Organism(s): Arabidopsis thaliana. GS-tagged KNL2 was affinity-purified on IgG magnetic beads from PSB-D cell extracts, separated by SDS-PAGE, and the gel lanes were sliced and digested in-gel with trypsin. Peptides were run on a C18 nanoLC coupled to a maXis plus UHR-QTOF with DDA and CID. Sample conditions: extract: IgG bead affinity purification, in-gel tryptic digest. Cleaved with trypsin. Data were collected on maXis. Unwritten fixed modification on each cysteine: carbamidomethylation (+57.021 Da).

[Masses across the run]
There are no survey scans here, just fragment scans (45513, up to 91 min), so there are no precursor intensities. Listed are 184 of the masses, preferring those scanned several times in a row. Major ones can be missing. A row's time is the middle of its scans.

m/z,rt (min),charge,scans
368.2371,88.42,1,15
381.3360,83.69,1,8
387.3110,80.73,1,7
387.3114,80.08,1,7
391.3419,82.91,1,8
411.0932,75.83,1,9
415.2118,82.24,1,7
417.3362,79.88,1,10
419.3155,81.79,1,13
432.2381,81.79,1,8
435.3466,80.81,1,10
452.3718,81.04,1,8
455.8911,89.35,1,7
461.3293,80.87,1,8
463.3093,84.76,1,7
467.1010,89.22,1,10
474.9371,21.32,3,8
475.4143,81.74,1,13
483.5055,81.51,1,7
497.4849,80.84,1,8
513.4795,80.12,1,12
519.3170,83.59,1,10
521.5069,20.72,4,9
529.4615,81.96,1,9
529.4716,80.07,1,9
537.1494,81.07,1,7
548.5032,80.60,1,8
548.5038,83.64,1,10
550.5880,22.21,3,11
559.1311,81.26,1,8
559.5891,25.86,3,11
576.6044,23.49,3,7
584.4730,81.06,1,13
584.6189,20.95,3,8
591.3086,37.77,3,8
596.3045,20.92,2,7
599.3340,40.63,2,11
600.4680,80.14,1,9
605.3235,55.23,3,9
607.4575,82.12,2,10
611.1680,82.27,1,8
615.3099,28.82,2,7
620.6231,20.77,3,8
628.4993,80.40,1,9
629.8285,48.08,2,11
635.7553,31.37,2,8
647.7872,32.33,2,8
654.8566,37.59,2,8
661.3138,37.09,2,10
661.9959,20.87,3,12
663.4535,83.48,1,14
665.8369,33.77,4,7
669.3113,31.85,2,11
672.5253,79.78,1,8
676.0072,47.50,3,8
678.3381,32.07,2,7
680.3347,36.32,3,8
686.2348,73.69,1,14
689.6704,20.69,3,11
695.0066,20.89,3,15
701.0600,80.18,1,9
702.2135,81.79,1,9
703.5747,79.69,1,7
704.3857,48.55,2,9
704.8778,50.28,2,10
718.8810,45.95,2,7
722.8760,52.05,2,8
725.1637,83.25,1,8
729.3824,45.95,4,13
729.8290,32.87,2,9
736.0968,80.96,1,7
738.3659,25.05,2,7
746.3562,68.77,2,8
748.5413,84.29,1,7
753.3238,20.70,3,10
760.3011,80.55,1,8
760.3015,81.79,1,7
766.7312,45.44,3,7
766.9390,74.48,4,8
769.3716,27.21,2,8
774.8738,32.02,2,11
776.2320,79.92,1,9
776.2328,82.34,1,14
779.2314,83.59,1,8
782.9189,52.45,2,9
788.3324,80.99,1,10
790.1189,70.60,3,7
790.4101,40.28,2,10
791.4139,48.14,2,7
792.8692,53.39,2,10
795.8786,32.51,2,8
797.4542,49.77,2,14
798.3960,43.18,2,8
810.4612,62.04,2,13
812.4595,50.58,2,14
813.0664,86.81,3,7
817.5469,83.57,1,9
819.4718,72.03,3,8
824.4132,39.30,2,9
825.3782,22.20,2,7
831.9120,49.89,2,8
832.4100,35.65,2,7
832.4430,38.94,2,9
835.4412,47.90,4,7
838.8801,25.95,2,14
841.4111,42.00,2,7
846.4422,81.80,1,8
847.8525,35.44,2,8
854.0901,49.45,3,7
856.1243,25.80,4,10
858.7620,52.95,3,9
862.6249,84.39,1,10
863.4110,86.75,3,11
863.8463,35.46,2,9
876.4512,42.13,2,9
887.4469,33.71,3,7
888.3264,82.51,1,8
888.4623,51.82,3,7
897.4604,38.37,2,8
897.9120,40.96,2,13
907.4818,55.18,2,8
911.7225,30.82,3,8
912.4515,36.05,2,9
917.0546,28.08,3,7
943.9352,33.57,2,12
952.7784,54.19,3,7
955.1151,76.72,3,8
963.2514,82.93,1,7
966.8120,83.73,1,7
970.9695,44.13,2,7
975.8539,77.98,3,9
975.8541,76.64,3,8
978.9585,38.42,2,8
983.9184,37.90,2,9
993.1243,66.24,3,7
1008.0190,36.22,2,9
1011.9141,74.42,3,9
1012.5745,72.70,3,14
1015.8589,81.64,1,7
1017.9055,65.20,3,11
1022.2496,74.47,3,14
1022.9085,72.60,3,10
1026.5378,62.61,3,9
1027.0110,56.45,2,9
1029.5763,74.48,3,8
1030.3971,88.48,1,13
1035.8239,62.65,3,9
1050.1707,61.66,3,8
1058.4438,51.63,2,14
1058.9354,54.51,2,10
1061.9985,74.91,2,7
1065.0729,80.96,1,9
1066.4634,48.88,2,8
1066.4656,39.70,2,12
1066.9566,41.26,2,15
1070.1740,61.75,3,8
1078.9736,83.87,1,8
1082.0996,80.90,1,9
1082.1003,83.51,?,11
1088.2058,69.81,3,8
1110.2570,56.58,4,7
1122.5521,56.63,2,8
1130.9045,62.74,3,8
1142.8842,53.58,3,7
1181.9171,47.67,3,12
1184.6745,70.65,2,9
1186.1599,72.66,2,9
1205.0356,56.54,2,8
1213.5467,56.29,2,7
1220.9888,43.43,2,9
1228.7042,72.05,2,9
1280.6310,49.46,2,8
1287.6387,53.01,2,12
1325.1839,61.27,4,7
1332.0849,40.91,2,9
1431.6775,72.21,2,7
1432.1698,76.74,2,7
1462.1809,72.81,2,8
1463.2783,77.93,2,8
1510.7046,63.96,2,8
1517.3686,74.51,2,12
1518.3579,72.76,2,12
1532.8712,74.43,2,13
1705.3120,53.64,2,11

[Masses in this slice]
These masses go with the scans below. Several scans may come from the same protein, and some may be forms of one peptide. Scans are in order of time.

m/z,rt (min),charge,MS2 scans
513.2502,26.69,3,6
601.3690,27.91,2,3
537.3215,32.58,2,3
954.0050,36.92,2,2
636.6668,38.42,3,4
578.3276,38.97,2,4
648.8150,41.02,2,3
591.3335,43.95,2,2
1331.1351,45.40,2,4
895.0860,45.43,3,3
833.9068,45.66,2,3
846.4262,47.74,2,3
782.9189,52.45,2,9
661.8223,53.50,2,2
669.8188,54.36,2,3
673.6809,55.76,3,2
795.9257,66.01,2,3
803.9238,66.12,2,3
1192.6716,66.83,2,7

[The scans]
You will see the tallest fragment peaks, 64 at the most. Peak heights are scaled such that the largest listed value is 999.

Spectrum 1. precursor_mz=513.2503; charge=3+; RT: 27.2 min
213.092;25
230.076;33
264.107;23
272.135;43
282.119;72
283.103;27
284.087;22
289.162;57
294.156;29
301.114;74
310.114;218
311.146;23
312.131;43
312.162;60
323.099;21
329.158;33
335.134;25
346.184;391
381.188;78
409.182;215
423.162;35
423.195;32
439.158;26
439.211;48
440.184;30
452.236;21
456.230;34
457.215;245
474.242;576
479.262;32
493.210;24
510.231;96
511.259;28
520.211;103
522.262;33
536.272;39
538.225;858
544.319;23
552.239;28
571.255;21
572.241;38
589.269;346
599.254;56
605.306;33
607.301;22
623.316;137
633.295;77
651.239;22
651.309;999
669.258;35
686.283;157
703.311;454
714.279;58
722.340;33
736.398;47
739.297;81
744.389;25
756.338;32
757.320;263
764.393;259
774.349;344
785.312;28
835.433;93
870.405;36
Interpreted peaks: [(289.162, "y2 +NR"), (346.184, "y3 +G"), (474.242, "y4 +Q"), (589.269, "y5 +D"), (703.311, "y6 +N"), (774.349, "y7 +A"), (310.114, "b3 +N(+0.98)GH"), (409.182, "b4 +V"), (538.225, "b5 +E"), (651.309, "b6 +I"), (764.393, "b7 +I"), (835.433, "b8 +A"), (272.135, "y2-NH3"), (329.158, "y3-NH3"), (456.230, "y4-H2O"), (457.215, "y4-NH3"), (571.255, "y5-H2O"), (572.241, "y5-NH3"), (686.283, "y6-NH3"), (756.338, "y7-H2O"), (757.320, "y7-NH3"), (870.405, "y8-NH3"), (520.211, "b5-H2O"), (633.295, "b6-H2O"), (282.119, "a3"), (381.188, "a4"), (510.231, "a5"), (623.316, "a6"), (736.398, "a7"), (230.076, "internal-ND"), (294.156, "internal-GHV"), (301.114, "internal-AND"), (423.195, "internal-GHVE"), (479.262, "internal-HVEI")]
Peptide call: N(+0.98)GHVEIIANDQGNR
Chance of being right: 98%
Other candidates: none
Source protein: Heat shock 70 kDa protein BIP2 (BIP2, Q39043) (or a close relative)

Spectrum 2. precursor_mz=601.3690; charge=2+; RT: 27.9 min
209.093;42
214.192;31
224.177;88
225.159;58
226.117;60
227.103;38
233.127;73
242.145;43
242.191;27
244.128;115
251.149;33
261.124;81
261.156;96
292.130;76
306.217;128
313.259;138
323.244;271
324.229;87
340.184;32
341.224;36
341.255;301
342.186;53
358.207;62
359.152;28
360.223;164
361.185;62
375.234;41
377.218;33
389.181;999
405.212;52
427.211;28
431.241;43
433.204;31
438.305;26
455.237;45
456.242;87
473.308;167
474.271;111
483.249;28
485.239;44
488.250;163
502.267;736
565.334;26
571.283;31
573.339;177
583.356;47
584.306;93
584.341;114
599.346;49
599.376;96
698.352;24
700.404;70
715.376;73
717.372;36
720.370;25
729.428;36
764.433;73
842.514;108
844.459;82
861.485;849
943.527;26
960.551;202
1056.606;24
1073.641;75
Interpreted peaks: [(261.156, "y2 +NK"), (360.223, "y3 +V"), (473.308, "y4 +I"), (764.433, "y6 +YQ"), (861.485, "y7 +P"), (431.241, "y7++"), (960.551, "y8 +V"), (1073.641, "y9 +L"), (242.191, "b2 +KL"), (341.255, "b3 +V"), (438.305, "b4 +P"), (729.428, "b6 +YQ"), (842.514, "b7 +I"), (244.128, "y2-NH3"), (844.459, "y7-NH3"), (943.527, "y8-NH3"), (1056.606, "y9-NH3"), (224.177, "b2-H2O"), (225.159, "b2-NH3"), (323.244, "b3-H2O"), (324.229, "b3-NH3"), (583.356, "b5-H2O"), (584.341, "b5-NH3"), (214.192, "a2"), (313.259, "a3"), (233.127, "internal-PY-CO"), (261.124, "internal-PY"), (292.130, "internal-YQ"), (389.181, "internal-PYQ"), (405.212, "internal-YQI"), (488.250, "internal-VPYQ"), (502.267, "internal-PYQI"), (715.376, "internal-PYQIVN")]
Peptide call: KLVPYQIVNK
Chance of being right: 99%
Other candidates: none
Source protein: Heat shock 70 kDa protein BIP2 (BIP2, Q39043) (or a close relative)

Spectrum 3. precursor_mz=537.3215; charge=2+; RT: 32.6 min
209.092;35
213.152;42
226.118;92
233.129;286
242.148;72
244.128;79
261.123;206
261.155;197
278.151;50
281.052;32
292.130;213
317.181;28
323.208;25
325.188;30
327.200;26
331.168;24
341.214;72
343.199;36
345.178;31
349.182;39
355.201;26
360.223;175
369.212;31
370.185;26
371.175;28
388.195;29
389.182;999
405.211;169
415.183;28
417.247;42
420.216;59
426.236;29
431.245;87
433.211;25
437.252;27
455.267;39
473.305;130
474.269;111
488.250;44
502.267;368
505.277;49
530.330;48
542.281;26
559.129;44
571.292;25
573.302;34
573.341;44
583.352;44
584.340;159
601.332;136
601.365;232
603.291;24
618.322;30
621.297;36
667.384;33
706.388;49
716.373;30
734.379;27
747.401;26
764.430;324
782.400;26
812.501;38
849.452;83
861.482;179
Compared with scan 2, the neutral mass is about 128.10 Da lighter. Shared peaks include that scan's y2, y3, y4, y6, y7 and y7++. Moved by the same mass: scan 2's b6 to 601.332 (b5 here).
Interpreted peaks: [(261.155, "y2 +NK"), (360.223, "y3 +V"), (473.305, "y4 +I"), (601.365, "y5 +Q"), (764.430, "y6 +Y"), (861.482, "y7 +P"), (431.245, "y7++"), (601.332, "b5"), (244.128, "y2-NH3"), (343.199, "y3-NH3"), (584.340, "y5-NH3"), (747.401, "y6-NH3"), (455.267, "b4-H2O"), (573.341, "a5"), (327.200, "internal-IVN"), (389.182, "internal-PYQ"), (405.211, "internal-YQI"), (488.250, "internal-VPYQ"), (502.267, "internal-PYQI")]
Peptide call: LVPYQIVNK
Chance of being right: 99%
Other candidates: none
Source protein: Heat shock 70 kDa protein BIP2 (BIP2, Q39043) (or a close relative)

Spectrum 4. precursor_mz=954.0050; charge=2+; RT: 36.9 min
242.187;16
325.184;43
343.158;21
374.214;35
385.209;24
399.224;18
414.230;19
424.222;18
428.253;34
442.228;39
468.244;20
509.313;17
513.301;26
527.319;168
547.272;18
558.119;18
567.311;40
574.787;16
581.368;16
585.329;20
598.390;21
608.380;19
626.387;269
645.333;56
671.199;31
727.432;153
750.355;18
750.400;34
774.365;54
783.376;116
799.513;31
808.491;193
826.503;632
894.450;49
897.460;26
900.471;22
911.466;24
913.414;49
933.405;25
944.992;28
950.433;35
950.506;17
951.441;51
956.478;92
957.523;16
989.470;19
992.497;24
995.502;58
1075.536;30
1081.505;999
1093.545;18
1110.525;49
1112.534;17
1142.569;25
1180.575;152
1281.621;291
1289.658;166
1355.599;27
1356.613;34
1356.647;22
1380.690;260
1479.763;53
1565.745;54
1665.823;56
Interpreted peaks: [(374.214, "y3 +AQR"), (750.355, "y6 +FND"), (913.414, "y7 +Y"), (1081.505, "y9 +PA"), (1180.575, "y10 +V"), (1281.621, "y11 +T"), (1380.690, "y12 +V"), (1479.763, "y13 +V"), (1665.823, "y15 +DA"), (897.460, "y16++ +K"), (242.187, "b2 +IK"), (428.253, "b4 +DA"), (527.319, "b5 +V"), (626.387, "b6 +V"), (727.432, "b7 +T"), (826.503, "b8 +V"), (509.313, "b5-H2O"), (608.380, "b6-H2O"), (808.491, "b8-H2O"), (598.390, "a6"), (944.992, "precursor-H2O++"), (385.209, "internal-DAVV")]
Peptide call: IKDAVVTVPAYFNDAQR
Chance of being right: 99%
Other candidates: none
Source protein: Heat shock 70 kDa protein BIP2 (BIP2, Q39043) (or a close relative)

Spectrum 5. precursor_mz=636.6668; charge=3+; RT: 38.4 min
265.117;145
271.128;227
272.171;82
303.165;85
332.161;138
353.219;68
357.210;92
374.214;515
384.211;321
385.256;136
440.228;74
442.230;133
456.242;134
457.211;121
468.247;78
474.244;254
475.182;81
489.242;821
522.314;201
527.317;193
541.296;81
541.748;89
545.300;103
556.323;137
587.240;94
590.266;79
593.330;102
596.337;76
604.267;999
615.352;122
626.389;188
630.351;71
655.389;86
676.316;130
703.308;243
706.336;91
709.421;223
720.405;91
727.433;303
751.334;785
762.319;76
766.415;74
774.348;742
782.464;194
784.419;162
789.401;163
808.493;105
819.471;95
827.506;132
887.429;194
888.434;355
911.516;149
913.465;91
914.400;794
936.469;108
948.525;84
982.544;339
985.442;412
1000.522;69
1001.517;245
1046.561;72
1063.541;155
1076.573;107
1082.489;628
Relative to scan 4, the neutral mass is about 0.98 Da heavier. Recurring here: that scan's b5, b6, b7 and y3. Shifted by that mass: that scan's y6 to 751.334, y7 to 914.400, y9 to 1082.489.
Interpreted peaks: [(374.214, "y3 +AQR"), (489.242, "y4 +D"), (604.267, "y5 +N(+0.98)"), (751.334, "y6 +F"), (914.400, "y7 +Y"), (985.442, "y8 +A"), (1082.489, "y9 +P"), (541.748, "y9++"), (357.210, "b3 +IKD"), (527.317, "b5 +AV"), (626.389, "b6 +V"), (727.433, "b7 +T"), (587.240, "y5-NH3"), (709.421, "b7-H2O"), (808.493, "b8-H2O"), (332.161, "internal-PAY")]
Peptide call: IKDAVVTVPAYFN(+0.98)DAQR
Chance of being right: 99%
Other candidates: none
Source protein: Heat shock 70 kDa protein BIP2 (BIP2, Q39043) (or a close relative)

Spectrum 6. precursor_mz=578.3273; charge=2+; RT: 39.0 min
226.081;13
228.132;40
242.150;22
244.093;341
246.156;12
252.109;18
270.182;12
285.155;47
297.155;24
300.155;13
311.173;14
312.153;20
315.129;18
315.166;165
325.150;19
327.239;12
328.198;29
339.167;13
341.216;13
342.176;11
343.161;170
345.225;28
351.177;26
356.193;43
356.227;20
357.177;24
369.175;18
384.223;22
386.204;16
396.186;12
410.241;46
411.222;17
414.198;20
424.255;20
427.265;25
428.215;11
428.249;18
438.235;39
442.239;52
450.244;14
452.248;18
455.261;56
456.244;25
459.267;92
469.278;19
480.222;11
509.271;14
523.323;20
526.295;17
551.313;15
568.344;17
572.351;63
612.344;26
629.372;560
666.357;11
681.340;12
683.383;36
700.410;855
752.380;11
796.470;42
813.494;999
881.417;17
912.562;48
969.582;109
Interpreted peaks: [(246.156, "y2 +AR"), (345.225, "y3 +V"), (459.267, "y4 +N"), (572.351, "y5 +L"), (629.372, "y6 +G"), (700.410, "y7 +A"), (813.494, "y8 +I"), (912.562, "y9 +V"), (969.582, "y10 +G"), (244.093, "b3 +DAG"), (343.161, "b4 +V"), (456.244, "b5 +I"), (328.198, "y3-NH3"), (442.239, "y4-NH3"), (612.344, "y6-NH3"), (683.383, "y7-NH3"), (796.470, "y8-NH3"), (226.081, "b3-H2O"), (325.150, "b4-H2O"), (438.235, "b5-H2O"), (509.271, "b6-H2O"), (315.166, "a4"), (428.249, "a5"), (242.150, "internal-IAG"), (270.182, "internal-GVI"), (285.155, "internal-GLN"), (341.216, "internal-AGVI"), (356.193, "internal-AGLN"), (384.223, "internal-GLNV")]
Peptide call: DAGVIAGLNVAR
Chance of being right: 99%
Other candidates: none
Source protein: Heat shock 70 kDa protein BIP2 (BIP2, Q39043) (or a close relative)

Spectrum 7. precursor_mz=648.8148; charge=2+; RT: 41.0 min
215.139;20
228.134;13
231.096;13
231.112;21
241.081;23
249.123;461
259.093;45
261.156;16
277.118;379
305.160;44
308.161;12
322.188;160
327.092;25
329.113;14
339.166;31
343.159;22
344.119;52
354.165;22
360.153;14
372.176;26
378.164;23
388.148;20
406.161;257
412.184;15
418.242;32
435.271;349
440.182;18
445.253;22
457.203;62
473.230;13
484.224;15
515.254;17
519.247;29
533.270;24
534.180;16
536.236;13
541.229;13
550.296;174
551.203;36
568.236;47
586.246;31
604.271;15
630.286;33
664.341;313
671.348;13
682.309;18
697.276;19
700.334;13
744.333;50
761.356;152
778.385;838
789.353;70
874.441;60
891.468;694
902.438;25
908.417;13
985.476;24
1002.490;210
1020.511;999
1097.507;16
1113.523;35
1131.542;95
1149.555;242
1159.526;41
Interpreted peaks: [(322.188, "y2 +FR"), (435.271, "y3 +L"), (550.296, "y4 +D"), (664.341, "y5 +N"), (778.385, "y6 +N"), (891.468, "y7 +L"), (1020.511, "y8 +E"), (1149.555, "y9 +E"), (277.118, "b2 +FE"), (406.161, "b3 +E"), (519.247, "b4 +L"), (305.160, "y2-NH3"), (418.242, "y3-NH3"), (533.270, "y4-NH3"), (761.356, "y6-NH3"), (874.441, "y7-NH3"), (1131.542, "y9-H2O"), (388.148, "b3-H2O"), (249.123, "a2"), (378.164, "a3"), (228.134, "internal-LN"), (231.096, "internal-EE-CO"), (241.081, "internal-EE-H2O"), (259.093, "internal-EE"), (343.159, "internal-NDL"), (344.119, "internal-NND"), (354.165, "internal-EEL-H2O"), (372.176, "internal-EEL"), (457.203, "internal-LNND")]
Peptide call: FEELNNDLFR
Chance of being right: 99%
Other candidates: none
Source protein: Heat shock 70 kDa protein BIP2 (BIP2, Q39043) (or a close relative)

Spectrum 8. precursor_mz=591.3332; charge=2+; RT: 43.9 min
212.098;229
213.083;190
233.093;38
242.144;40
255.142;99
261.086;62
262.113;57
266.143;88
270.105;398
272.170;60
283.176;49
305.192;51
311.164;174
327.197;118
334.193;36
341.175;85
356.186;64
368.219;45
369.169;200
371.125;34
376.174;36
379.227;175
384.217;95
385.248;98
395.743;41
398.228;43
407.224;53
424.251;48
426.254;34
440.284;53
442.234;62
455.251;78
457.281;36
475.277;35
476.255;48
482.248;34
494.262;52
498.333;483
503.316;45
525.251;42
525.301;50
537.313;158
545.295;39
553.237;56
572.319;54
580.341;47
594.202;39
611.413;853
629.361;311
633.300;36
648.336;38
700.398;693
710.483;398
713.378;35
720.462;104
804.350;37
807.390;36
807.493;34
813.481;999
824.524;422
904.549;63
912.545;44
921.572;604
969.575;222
Interpreted peaks: [(629.361, "y6"), (700.398, "y7 +A"), (813.481, "y8 +I"), (912.545, "y9 +V"), (969.575, "y10 +G"), (213.083, "b2 +(+26.02)-DA"), (270.105, "b3 +G"), (369.169, "b4 +V"), (482.248, "b5 +I"), (442.234, "y4-NH3"), (341.175, "a4"), (242.144, "internal-IAG"), (327.197, "internal-LNV"), (356.186, "internal-AGLN"), (384.217, "internal-GLNV")]
Peptide call: (+26.02)-DAGVIAGLNVAR
Chance of being right: 35%
Other candidates: none
Source protein: Heat shock 70 kDa protein BIP2 (BIP2, Q39043) (or a close relative), if the peptide is right

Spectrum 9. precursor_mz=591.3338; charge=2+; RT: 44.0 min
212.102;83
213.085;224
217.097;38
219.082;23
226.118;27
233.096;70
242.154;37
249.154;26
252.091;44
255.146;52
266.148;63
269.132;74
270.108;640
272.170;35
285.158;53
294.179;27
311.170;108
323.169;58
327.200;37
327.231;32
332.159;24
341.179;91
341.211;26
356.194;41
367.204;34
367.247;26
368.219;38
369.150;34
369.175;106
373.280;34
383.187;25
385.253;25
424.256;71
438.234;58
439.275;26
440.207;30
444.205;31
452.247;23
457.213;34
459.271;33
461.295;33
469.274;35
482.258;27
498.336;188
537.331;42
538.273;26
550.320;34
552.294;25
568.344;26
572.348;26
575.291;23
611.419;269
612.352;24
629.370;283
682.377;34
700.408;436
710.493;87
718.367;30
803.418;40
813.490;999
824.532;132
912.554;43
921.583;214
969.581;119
Relative to scan 6, this peptide measures about 26.01 Da heavier. Shared peaks include scan 6's y5, y6, y7, y8, y9 and y10. Shifted by that mass: scan 6's b3 to 270.108, b4 to 369.175, b5 to 482.258.
Interpreted peaks: [(572.348, "y5"), (629.370, "y6 +G"), (700.408, "y7 +A"), (813.490, "y8 +I"), (912.554, "y9 +V"), (969.581, "y10 +G"), (213.085, "b2 +(+26.02)-DA"), (270.108, "b3 +G"), (369.175, "b4 +V"), (482.258, "b5 +I"), (341.179, "a4"), (327.200, "internal-LNV"), (356.194, "internal-AGLN")]
Peptide call: (+26.02)-DAGVIAGLNVAR
Chance of being right: 85%
Other candidates: none
Source protein: Heat shock 70 kDa protein BIP2 (BIP2, Q39043) (or a close relative)

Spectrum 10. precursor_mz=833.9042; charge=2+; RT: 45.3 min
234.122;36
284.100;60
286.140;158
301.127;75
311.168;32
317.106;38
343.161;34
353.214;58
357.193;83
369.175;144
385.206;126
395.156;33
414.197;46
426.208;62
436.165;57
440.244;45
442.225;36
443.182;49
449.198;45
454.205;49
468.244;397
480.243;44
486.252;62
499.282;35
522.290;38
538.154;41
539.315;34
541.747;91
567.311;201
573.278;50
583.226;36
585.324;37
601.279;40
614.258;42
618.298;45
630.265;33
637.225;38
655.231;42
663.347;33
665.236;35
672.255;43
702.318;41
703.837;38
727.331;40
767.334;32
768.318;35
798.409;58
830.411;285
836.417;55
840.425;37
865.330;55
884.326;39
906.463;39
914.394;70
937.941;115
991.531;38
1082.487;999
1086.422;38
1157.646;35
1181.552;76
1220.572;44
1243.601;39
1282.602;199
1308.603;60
Against scan 5, this peptide measures about 241.18 Da lighter. Recurring here: scan 5's y7, y9 and y9++. Moved by the same mass: that scan's b5 to 286.140 (b3 here), b6 to 385.206 (b4 here), b7 to 486.252 (b5 here).
Interpreted peaks: [(914.394, "y7"), (1082.487, "y9 +PA"), (541.747, "y9++"), (1181.552, "y10 +V"), (1282.602, "y11 +T"), (286.140, "b3 +DAV"), (385.206, "b4 +V"), (486.252, "b5 +T"), (585.324, "b6 +V"), (357.193, "y3-NH3"), (468.244, "b5-H2O"), (567.311, "b6-H2O")]
Peptide call: DAVVTVPAYFN(+0.98)DAQR
Chance of being right: 55%
Other candidates: DAVVTVPAYFNDAQ(+0.98)R (10%)
Too few site-determining ions to place the modification firmly.
Source protein: Heat shock 70 kDa protein BIP2 (BIP2, Q39043) (or a close relative), if the peptide is right

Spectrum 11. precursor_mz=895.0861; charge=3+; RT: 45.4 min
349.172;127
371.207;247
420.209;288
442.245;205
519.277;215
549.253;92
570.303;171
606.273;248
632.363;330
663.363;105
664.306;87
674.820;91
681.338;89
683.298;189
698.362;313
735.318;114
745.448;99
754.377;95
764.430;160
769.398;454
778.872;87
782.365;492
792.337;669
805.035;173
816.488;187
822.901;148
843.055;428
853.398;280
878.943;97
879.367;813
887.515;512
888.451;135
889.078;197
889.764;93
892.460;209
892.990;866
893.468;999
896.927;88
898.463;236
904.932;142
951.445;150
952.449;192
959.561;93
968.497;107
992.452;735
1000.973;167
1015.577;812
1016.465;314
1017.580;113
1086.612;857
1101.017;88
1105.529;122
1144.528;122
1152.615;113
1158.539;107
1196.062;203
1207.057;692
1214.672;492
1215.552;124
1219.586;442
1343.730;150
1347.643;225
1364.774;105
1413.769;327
Interpreted peaks: -
Peptide call: unassigned

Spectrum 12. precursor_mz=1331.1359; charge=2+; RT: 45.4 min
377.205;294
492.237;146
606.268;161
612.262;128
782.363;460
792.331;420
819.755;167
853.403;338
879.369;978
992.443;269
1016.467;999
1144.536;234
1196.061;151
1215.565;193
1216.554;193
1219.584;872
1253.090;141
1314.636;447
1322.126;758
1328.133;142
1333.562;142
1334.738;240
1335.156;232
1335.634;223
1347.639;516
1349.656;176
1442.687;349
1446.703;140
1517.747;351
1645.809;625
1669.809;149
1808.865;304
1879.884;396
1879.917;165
Interpreted peaks: [(377.205, "y3 +ETK"), (492.237, "y4 +D"), (606.268, "y6 +GG"), (792.331, "y8 +GE"), (879.369, "y9 +S"), (992.443, "y10 +L"), (1219.584, "y13 +GGI"), (1347.639, "y14 +Q"), (1446.703, "y15 +V"), (1517.747, "y16 +A"), (1645.809, "y18 +GA"), (1808.865, "y19 +Y"), (1879.917, "y20 +A"), (1196.061, "y25++"), (1253.090, "y26++ +N"), (612.262, "b6"), (782.363, "b8 +AV"), (853.403, "b9 +A"), (1016.467, "b10 +Y"), (1144.536, "b12 +GA"), (1215.565, "b13 +A"), (1314.636, "b14 +V"), (1442.687, "b15 +Q"), (1669.809, "b18 +GGI"), (1322.126, "precursor-H2O++")]
Peptide call: GVNPDEAVAYGAAVQGGILSGEGGDETK
Chance of being right: 99%
Other candidates: none
Source protein: Heat shock 70 kDa protein BIP2 (BIP2, Q39043) (or a close relative)

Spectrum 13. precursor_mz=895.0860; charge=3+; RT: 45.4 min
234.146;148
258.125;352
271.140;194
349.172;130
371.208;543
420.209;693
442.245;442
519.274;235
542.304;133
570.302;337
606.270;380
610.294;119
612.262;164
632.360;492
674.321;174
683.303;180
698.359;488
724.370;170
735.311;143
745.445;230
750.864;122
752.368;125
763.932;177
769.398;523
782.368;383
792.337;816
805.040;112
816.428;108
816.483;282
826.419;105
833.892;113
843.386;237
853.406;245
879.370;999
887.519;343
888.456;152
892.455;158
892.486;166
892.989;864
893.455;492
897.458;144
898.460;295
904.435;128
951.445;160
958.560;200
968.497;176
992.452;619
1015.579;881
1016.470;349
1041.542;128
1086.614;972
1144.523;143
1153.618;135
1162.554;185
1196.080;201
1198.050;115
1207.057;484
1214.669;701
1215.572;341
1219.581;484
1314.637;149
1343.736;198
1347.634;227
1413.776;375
Interpreted peaks: -
Peptide call: unidentified

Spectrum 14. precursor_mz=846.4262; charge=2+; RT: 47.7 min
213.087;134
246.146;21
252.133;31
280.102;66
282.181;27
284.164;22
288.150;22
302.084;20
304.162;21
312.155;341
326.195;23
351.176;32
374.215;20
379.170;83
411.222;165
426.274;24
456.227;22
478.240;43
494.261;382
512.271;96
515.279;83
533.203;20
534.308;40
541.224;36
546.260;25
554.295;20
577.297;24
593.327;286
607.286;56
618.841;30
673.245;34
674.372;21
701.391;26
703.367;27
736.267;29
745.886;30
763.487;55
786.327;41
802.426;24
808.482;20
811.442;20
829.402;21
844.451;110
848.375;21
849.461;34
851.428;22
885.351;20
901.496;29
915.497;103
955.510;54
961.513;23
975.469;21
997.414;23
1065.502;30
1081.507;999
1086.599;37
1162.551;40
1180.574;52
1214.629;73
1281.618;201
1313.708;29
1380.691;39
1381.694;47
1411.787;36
Interpreted peaks: [(374.215, "y3 +AQR"), (1081.507, "y9"), (1180.574, "y10 +V"), (1281.618, "y11 +T"), (1380.691, "y12 +V"), (213.087, "b2 +(+26.02)-DA"), (312.155, "b3 +V"), (411.222, "b4 +V"), (512.271, "b5 +T"), (494.261, "b5-H2O"), (593.327, "b6-H2O"), (284.164, "a3"), (1381.694, "y12 iso1")]
Peptide call: (+26.02)-DAVVTVPAYFNDAQR
Chance of being right: 40%
Other candidates: none
Source protein: Heat shock 70 kDa protein BIP2 (BIP2, Q39043) (or a close relative), if the peptide is right

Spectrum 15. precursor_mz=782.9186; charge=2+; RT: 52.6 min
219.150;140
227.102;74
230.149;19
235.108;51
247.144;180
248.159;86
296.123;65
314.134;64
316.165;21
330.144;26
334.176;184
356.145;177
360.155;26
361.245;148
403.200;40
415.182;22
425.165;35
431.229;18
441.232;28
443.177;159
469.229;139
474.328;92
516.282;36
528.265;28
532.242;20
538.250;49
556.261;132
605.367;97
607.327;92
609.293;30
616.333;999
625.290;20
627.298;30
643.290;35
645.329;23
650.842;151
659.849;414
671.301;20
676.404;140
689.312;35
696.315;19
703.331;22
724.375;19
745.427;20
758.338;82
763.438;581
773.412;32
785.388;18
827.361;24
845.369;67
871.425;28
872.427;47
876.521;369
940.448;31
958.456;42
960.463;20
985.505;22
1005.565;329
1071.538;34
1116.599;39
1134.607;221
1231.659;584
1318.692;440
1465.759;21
Interpreted peaks: [(248.159, "y2 +TK"), (361.245, "y3 +L"), (474.328, "y4 +I"), (605.367, "y5 +M"), (676.404, "y6 +A"), (763.438, "y7 +S"), (876.521, "y8 +I"), (1005.565, "y9 +E"), (1134.607, "y10 +E"), (1231.659, "y11 +P"), (616.333, "y11++"), (1318.692, "y12 +S"), (659.849, "y12++"), (1465.759, "y13 +F"), (247.144, "b2 +VF"), (334.176, "b3 +S"), (431.229, "b4 +P"), (689.312, "b6 +EE"), (960.463, "b9 +ISA"), (230.149, "y2-H2O"), (745.427, "y7-H2O"), (1116.599, "y10-H2O"), (607.327, "y11-H2O++"), (650.842, "y12-H2O++"), (724.375, "y13-H2O++"), (316.165, "b3-H2O"), (671.301, "b6-H2O"), (871.425, "b8-H2O"), (219.150, "a2"), (227.102, "internal-PE"), (235.108, "internal-FS"), (296.123, "internal-SPE-H2O"), (314.134, "internal-SPE"), (356.145, "internal-PEE"), (403.200, "internal-ISAM"), (443.177, "internal-SPEE"), (469.229, "internal-PEEI"), (556.261, "internal-PEEIS"), (627.298, "internal-PEEISA")]
Peptide call: VFSPEEISAMILTK
Chance of being right: 99%
Other candidates: none
Source protein: Heat shock 70 kDa protein BIP2 (BIP2, Q39043) (or a close relative)

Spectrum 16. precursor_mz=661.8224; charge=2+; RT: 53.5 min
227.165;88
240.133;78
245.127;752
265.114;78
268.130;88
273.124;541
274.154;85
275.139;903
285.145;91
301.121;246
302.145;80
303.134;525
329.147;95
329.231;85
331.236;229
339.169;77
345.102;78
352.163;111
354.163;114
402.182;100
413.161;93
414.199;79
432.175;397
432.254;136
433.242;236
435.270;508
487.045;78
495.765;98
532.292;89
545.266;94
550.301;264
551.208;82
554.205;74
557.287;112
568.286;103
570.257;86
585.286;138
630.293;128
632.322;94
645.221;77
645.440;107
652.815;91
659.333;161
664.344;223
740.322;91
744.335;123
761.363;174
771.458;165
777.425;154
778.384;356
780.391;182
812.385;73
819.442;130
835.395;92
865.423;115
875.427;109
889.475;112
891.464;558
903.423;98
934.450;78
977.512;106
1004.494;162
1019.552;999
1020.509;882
Against scan 7, the neutral mass is about 26.02 Da heavier. Shared peaks include that scan's y3, y4, y5, y6, y7 and y8. Shifted by that mass: scan 7's b2 to 303.134, b3 to 432.175, b4 to 545.266.
Interpreted peaks: [(435.270, "y3 +LFR"), (550.301, "y4 +D"), (664.344, "y5 +N"), (778.384, "y6 +N"), (891.464, "y7 +L"), (1020.509, "y8 +E"), (303.134, "b2 +(+26.02)-FE"), (432.175, "b3 +E"), (545.266, "b4 +L"), (532.292, "y4-H2O"), (761.363, "y6-NH3"), (275.139, "a2"), (652.815, "precursor-H2O++")]
Peptide call: (+26.02)-FEELNNDLFR
Chance of being right: 85%
Other candidates: none
Source protein: Heat shock 70 kDa protein BIP2 (BIP2, Q39043) (or a close relative)

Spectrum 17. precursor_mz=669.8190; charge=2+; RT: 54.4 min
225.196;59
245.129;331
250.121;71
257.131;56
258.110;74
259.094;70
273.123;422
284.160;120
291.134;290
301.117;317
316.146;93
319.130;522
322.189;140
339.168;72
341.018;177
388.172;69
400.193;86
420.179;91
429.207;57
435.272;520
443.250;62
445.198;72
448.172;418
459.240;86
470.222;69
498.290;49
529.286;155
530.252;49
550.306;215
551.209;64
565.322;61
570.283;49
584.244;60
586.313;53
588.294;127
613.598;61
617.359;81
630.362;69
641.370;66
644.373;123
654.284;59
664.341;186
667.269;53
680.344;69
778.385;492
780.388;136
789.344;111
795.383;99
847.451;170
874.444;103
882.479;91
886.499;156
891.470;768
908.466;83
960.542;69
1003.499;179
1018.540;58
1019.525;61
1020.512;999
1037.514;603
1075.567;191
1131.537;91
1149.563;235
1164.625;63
Compared with scan 7, this peptide measures about 42.01 Da heavier. Recurring here: scan 7's y2, y3, y5, y6, y7, y8 and y9. Shifted by that mass: scan 7's b2 to 319.130, b3 to 448.172.
Interpreted peaks: [(322.189, "y2 +FR"), (435.272, "y3 +L"), (664.341, "y5 +ND"), (778.385, "y6 +N"), (891.470, "y7 +L"), (1020.512, "y8 +E"), (1149.563, "y9 +E"), (319.130, "b2 +(+42.01)-FE"), (448.172, "b3 +E"), (789.344, "b6 +LNN"), (874.444, "y7-NH3"), (1131.537, "y9-H2O"), (301.117, "b2-H2O"), (291.134, "a2"), (420.179, "a3"), (259.094, "internal-EE")]
Peptide call: (+42.01)-FEELNNDLFR
Chance of being right: 90%
Other candidates: none
Source protein: Heat shock 70 kDa protein BIP2 (BIP2, Q39043) (or a close relative)

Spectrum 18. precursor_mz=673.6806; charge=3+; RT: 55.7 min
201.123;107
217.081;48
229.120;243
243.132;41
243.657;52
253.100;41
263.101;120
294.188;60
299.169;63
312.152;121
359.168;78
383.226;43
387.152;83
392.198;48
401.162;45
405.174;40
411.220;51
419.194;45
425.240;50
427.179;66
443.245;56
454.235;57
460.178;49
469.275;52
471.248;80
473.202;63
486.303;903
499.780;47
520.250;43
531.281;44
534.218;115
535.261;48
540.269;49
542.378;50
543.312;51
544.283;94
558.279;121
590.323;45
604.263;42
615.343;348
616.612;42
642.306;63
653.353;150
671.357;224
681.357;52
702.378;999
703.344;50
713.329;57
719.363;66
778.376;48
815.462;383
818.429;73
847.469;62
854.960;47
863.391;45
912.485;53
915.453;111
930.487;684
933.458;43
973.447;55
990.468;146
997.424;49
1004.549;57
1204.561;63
Interpreted peaks: [(486.303, "y4"), (243.657, "y4++"), (615.343, "y5 +E"), (702.378, "y6 +S"), (815.462, "y7 +L"), (930.487, "y8 +D"), (229.120, "b2 +VE"), (471.248, "b4 +IE"), (558.279, "b5 +S"), (671.357, "b6 +L"), (818.429, "b7 +F"), (933.458, "b8 +D"), (990.468, "b9 +G"), (1204.561, "b11 +VD"), (469.275, "y4-NH3"), (299.169, "y5-H2O++"), (912.485, "y8-H2O"), (540.269, "b5-H2O"), (653.353, "b6-H2O"), (915.453, "b8-H2O"), (201.123, "a2"), (217.081, "internal-ES"), (243.132, "internal-EI"), (263.101, "internal-FD"), (387.152, "internal-DGVD"), (419.194, "internal-FDGV")]
Peptide call: VEIESLFDGVDLSEPLTR
Chance of being right: 99%
Other candidates: none
Source protein: Heat shock 70 kDa protein BIP2 (BIP2, Q39043)

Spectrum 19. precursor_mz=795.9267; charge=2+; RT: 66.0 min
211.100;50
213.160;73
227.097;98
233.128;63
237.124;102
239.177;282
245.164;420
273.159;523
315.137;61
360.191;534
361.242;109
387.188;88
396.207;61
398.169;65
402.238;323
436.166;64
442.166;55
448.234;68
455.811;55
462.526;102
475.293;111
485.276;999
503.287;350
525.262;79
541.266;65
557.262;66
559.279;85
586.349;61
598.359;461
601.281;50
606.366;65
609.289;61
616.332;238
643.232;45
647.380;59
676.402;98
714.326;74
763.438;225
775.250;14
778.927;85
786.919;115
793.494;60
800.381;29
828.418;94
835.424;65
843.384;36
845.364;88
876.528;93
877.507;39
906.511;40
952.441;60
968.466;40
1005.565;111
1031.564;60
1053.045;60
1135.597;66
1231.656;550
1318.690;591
Relative to scan 15, the neutral mass is about 26.02 Da heavier. Recurring here: that scan's y3, y6, y7, y8, y9, y11, y11++ and y12. Shifted by that mass: that scan's b2 to 273.159, b3 to 360.191.
Interpreted peaks: [(361.242, "y3 +LTK"), (676.402, "y6 +AMI"), (763.438, "y7 +S"), (876.528, "y8 +I"), (1005.565, "y9 +E"), (503.287, "y9++"), (1231.656, "y11 +PE"), (616.332, "y11++"), (1318.690, "y12 +S"), (273.159, "b2 +(+26.02)-VF"), (360.191, "b3 +S"), (828.418, "b7"), (968.466, "b9-H2O"), (245.164, "a2"), (786.919, "precursor-H2O++")]
Peptide call: (+26.02)-VFSPEEISAMILTK
Chance of being right: 85%
Other candidates: none
Source protein: Heat shock 70 kDa protein BIP2 (BIP2, Q39043) (or a close relative)

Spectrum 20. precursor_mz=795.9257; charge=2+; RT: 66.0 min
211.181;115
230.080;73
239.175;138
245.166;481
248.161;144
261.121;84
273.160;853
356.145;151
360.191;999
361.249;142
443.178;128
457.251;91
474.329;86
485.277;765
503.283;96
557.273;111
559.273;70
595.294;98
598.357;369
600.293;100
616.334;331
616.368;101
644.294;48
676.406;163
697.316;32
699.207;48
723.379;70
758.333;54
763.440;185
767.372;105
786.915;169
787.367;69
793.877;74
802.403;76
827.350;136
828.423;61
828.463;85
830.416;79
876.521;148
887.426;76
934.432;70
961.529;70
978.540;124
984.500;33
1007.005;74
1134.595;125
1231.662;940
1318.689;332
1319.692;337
The same precursor as scan 19 and at about the same time. Shared peaks include that scan's y3, y6, y7, y8, y9++, y11, y11++ and y12.
Interpreted peaks: [(248.161, "y2 +TK"), (361.249, "y3 +L"), (474.329, "y4 +I"), (676.406, "y6 +AM"), (763.440, "y7 +S"), (876.521, "y8 +I"), (503.283, "y9++ +E"), (1134.595, "y10 +E"), (1231.662, "y11 +P"), (616.334, "y11++"), (1318.689, "y12 +S"), (273.160, "b2 +(+26.02)-VF"), (360.191, "b3 +S"), (457.251, "b4 +P"), (828.423, "b7 +EEI"), (697.316, "b6-H2O"), (245.166, "a2"), (786.915, "precursor-H2O++"), (356.145, "internal-PEE"), (443.178, "internal-SPEE"), (1319.692, "y12 iso1")]
Peptide call: (+26.02)-VFSPEEISAMILTK
Chance of being right: 85%
Other candidates: none
Source protein: Heat shock 70 kDa protein BIP2 (BIP2, Q39043) (or a close relative)

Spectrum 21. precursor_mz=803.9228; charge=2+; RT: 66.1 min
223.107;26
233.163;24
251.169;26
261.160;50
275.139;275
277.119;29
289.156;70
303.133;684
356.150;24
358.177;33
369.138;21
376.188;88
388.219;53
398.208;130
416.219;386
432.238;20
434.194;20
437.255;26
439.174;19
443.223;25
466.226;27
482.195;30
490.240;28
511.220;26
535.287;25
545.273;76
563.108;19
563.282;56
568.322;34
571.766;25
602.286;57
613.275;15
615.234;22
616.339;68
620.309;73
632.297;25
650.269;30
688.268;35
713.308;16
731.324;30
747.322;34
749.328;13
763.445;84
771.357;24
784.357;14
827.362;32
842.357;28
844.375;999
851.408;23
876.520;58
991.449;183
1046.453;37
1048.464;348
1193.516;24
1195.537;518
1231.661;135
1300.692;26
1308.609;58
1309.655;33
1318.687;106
Interpreted peaks: [(763.445, "y7"), (876.520, "y8 +I"), (1231.661, "y11 +PEE"), (616.339, "y11++"), (1318.687, "y12 +S"), (289.156, "b2 +(+42.01)-VF"), (376.188, "b3 +S"), (602.286, "b5 +PE"), (731.324, "b6 +E"), (1300.692, "y12-H2O"), (358.177, "b3-H2O"), (713.308, "b6-H2O"), (261.160, "a2")]
Peptide call: (+42.01)-VFSPEEISAMILTK
Chance of being right: 35%
Other candidates: none
Source protein: Heat shock 70 kDa protein BIP2 (BIP2, Q39043) (or a close relative), if the peptide is right

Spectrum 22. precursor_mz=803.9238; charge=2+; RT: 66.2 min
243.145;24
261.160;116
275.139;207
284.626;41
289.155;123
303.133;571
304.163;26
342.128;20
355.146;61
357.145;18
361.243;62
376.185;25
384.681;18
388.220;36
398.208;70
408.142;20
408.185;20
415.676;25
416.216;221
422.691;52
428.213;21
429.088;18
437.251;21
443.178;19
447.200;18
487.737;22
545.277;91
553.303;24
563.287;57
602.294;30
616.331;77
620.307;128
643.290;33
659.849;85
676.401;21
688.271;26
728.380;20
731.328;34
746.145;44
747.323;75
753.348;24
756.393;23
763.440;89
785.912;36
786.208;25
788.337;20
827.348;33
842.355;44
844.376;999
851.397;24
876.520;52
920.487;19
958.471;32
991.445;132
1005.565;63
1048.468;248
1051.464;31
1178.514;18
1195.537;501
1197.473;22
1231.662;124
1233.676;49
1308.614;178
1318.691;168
Against scan 15, the neutral mass is about 42.01 Da heavier. The peaks in common include scan 15's y6, y7, y8, y9, y11, y11++, y12 and y12++. Moved by the same mass: scan 15's b2 to 289.155, b3 to 376.185, b6 to 731.328.
Interpreted peaks: [(361.243, "y3 +LTK"), (676.401, "y6 +AMI"), (763.440, "y7 +S"), (876.520, "y8 +I"), (1005.565, "y9 +E"), (1231.662, "y11 +PE"), (616.331, "y11++"), (1318.691, "y12 +S"), (659.849, "y12++"), (289.155, "b2 +(+42.01)-VF"), (376.185, "b3 +S"), (731.328, "b6 +PEE"), (261.160, "a2")]
Peptide call: (+42.01)-VFSPEEISAMILTK
Chance of being right: 80%
Other candidates: none
Source protein: Heat shock 70 kDa protein BIP2 (BIP2, Q39043) (or a close relative), if the peptide is right

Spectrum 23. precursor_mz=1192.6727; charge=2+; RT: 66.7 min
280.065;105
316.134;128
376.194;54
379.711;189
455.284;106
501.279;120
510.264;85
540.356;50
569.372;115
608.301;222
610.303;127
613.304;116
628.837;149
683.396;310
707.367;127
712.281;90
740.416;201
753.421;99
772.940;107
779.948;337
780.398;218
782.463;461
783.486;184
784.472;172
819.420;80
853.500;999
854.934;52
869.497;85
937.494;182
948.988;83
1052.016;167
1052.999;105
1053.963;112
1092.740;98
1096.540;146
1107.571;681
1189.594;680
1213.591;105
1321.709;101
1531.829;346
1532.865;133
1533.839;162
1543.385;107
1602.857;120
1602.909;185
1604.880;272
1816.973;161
Interpreted peaks: [(608.301, "y6"), (707.367, "y7 +V"), (1107.571, "y11"), (1321.709, "y13 +TL"), (1531.829, "y15 +PL"), (1602.857, "y16 +A"), (1816.973, "y18 +DV"), (455.284, "b4"), (683.396, "b6 +LD"), (782.463, "b7 +V"), (853.500, "b8 +A")]
Peptide call: DILLLDVAPLTLGIETVGGVM(+15.99)TK
Chance of being right: 90%
Other candidates: none
Source protein: Heat shock 70 kDa protein BIP2 (BIP2, Q39043) (or a close relative)

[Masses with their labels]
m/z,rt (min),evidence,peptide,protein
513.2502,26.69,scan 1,N(+0.98)GHVEIIANDQGNR,BIP2 (or a close relative)
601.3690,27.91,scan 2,KLVPYQIVNK,BIP2 (or a close relative)
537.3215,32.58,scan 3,LVPYQIVNK,BIP2 (or a close relative)
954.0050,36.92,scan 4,IKDAVVTVPAYFNDAQR,BIP2 (or a close relative)
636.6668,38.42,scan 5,IKDAVVTVPAYFN(+0.98)DAQR,BIP2 (or a close relative)
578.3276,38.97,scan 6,DAGVIAGLNVAR,BIP2 (or a close relative)
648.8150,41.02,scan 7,FEELNNDLFR,BIP2 (or a close relative)
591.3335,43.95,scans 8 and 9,(+26.02)-DAGVIAGLNVAR,BIP2 (or a close relative)
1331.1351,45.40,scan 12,GVNPDEAVAYGAAVQGGILSGEGGDETK,BIP2 (or a close relative)
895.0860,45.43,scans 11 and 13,unlabelled,-
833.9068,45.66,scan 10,DAVVTVPAYFN(+0.98)DAQR (uncertain),"BIP2 (or a close relative), if the peptide is right"
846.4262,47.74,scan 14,(+26.02)-DAVVTVPAYFNDAQR (only a guess),"BIP2 (or a close relative), if the peptide is right"
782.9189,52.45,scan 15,VFSPEEISAMILTK,BIP2 (or a close relative)
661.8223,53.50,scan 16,(+26.02)-FEELNNDLFR,BIP2 (or a close relative)
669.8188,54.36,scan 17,(+42.01)-FEELNNDLFR,BIP2 (or a close relative)
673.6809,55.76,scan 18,VEIESLFDGVDLSEPLTR,BIP2
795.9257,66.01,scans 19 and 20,(+26.02)-VFSPEEISAMILTK,BIP2 (or a close relative)
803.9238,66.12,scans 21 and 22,(+42.01)-VFSPEEISAMILTK (uncertain),"BIP2 (or a close relative), if the peptide is right"
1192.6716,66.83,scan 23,DILLLDVAPLTLGIETVGGVM(+15.99)TK,BIP2 (or a close relative)

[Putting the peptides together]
- Scans 1, 2, 3, 4, 5, 6, 7, 9, 12, 15, 16, 17, 18, 19, 20 and 23: 10 peptides of Heat shock 70 kDa protein BIP2 (BIP2, Q39043). These scans cover residues 54-67, 119-128, 145-158, 171-187, 192-203, 313-330, 333-342 and 393-443 of its 668 residues. 9 of the peptides could also come from a close relative. Scans 8, 10, 14, 21 and 22 may belong here too.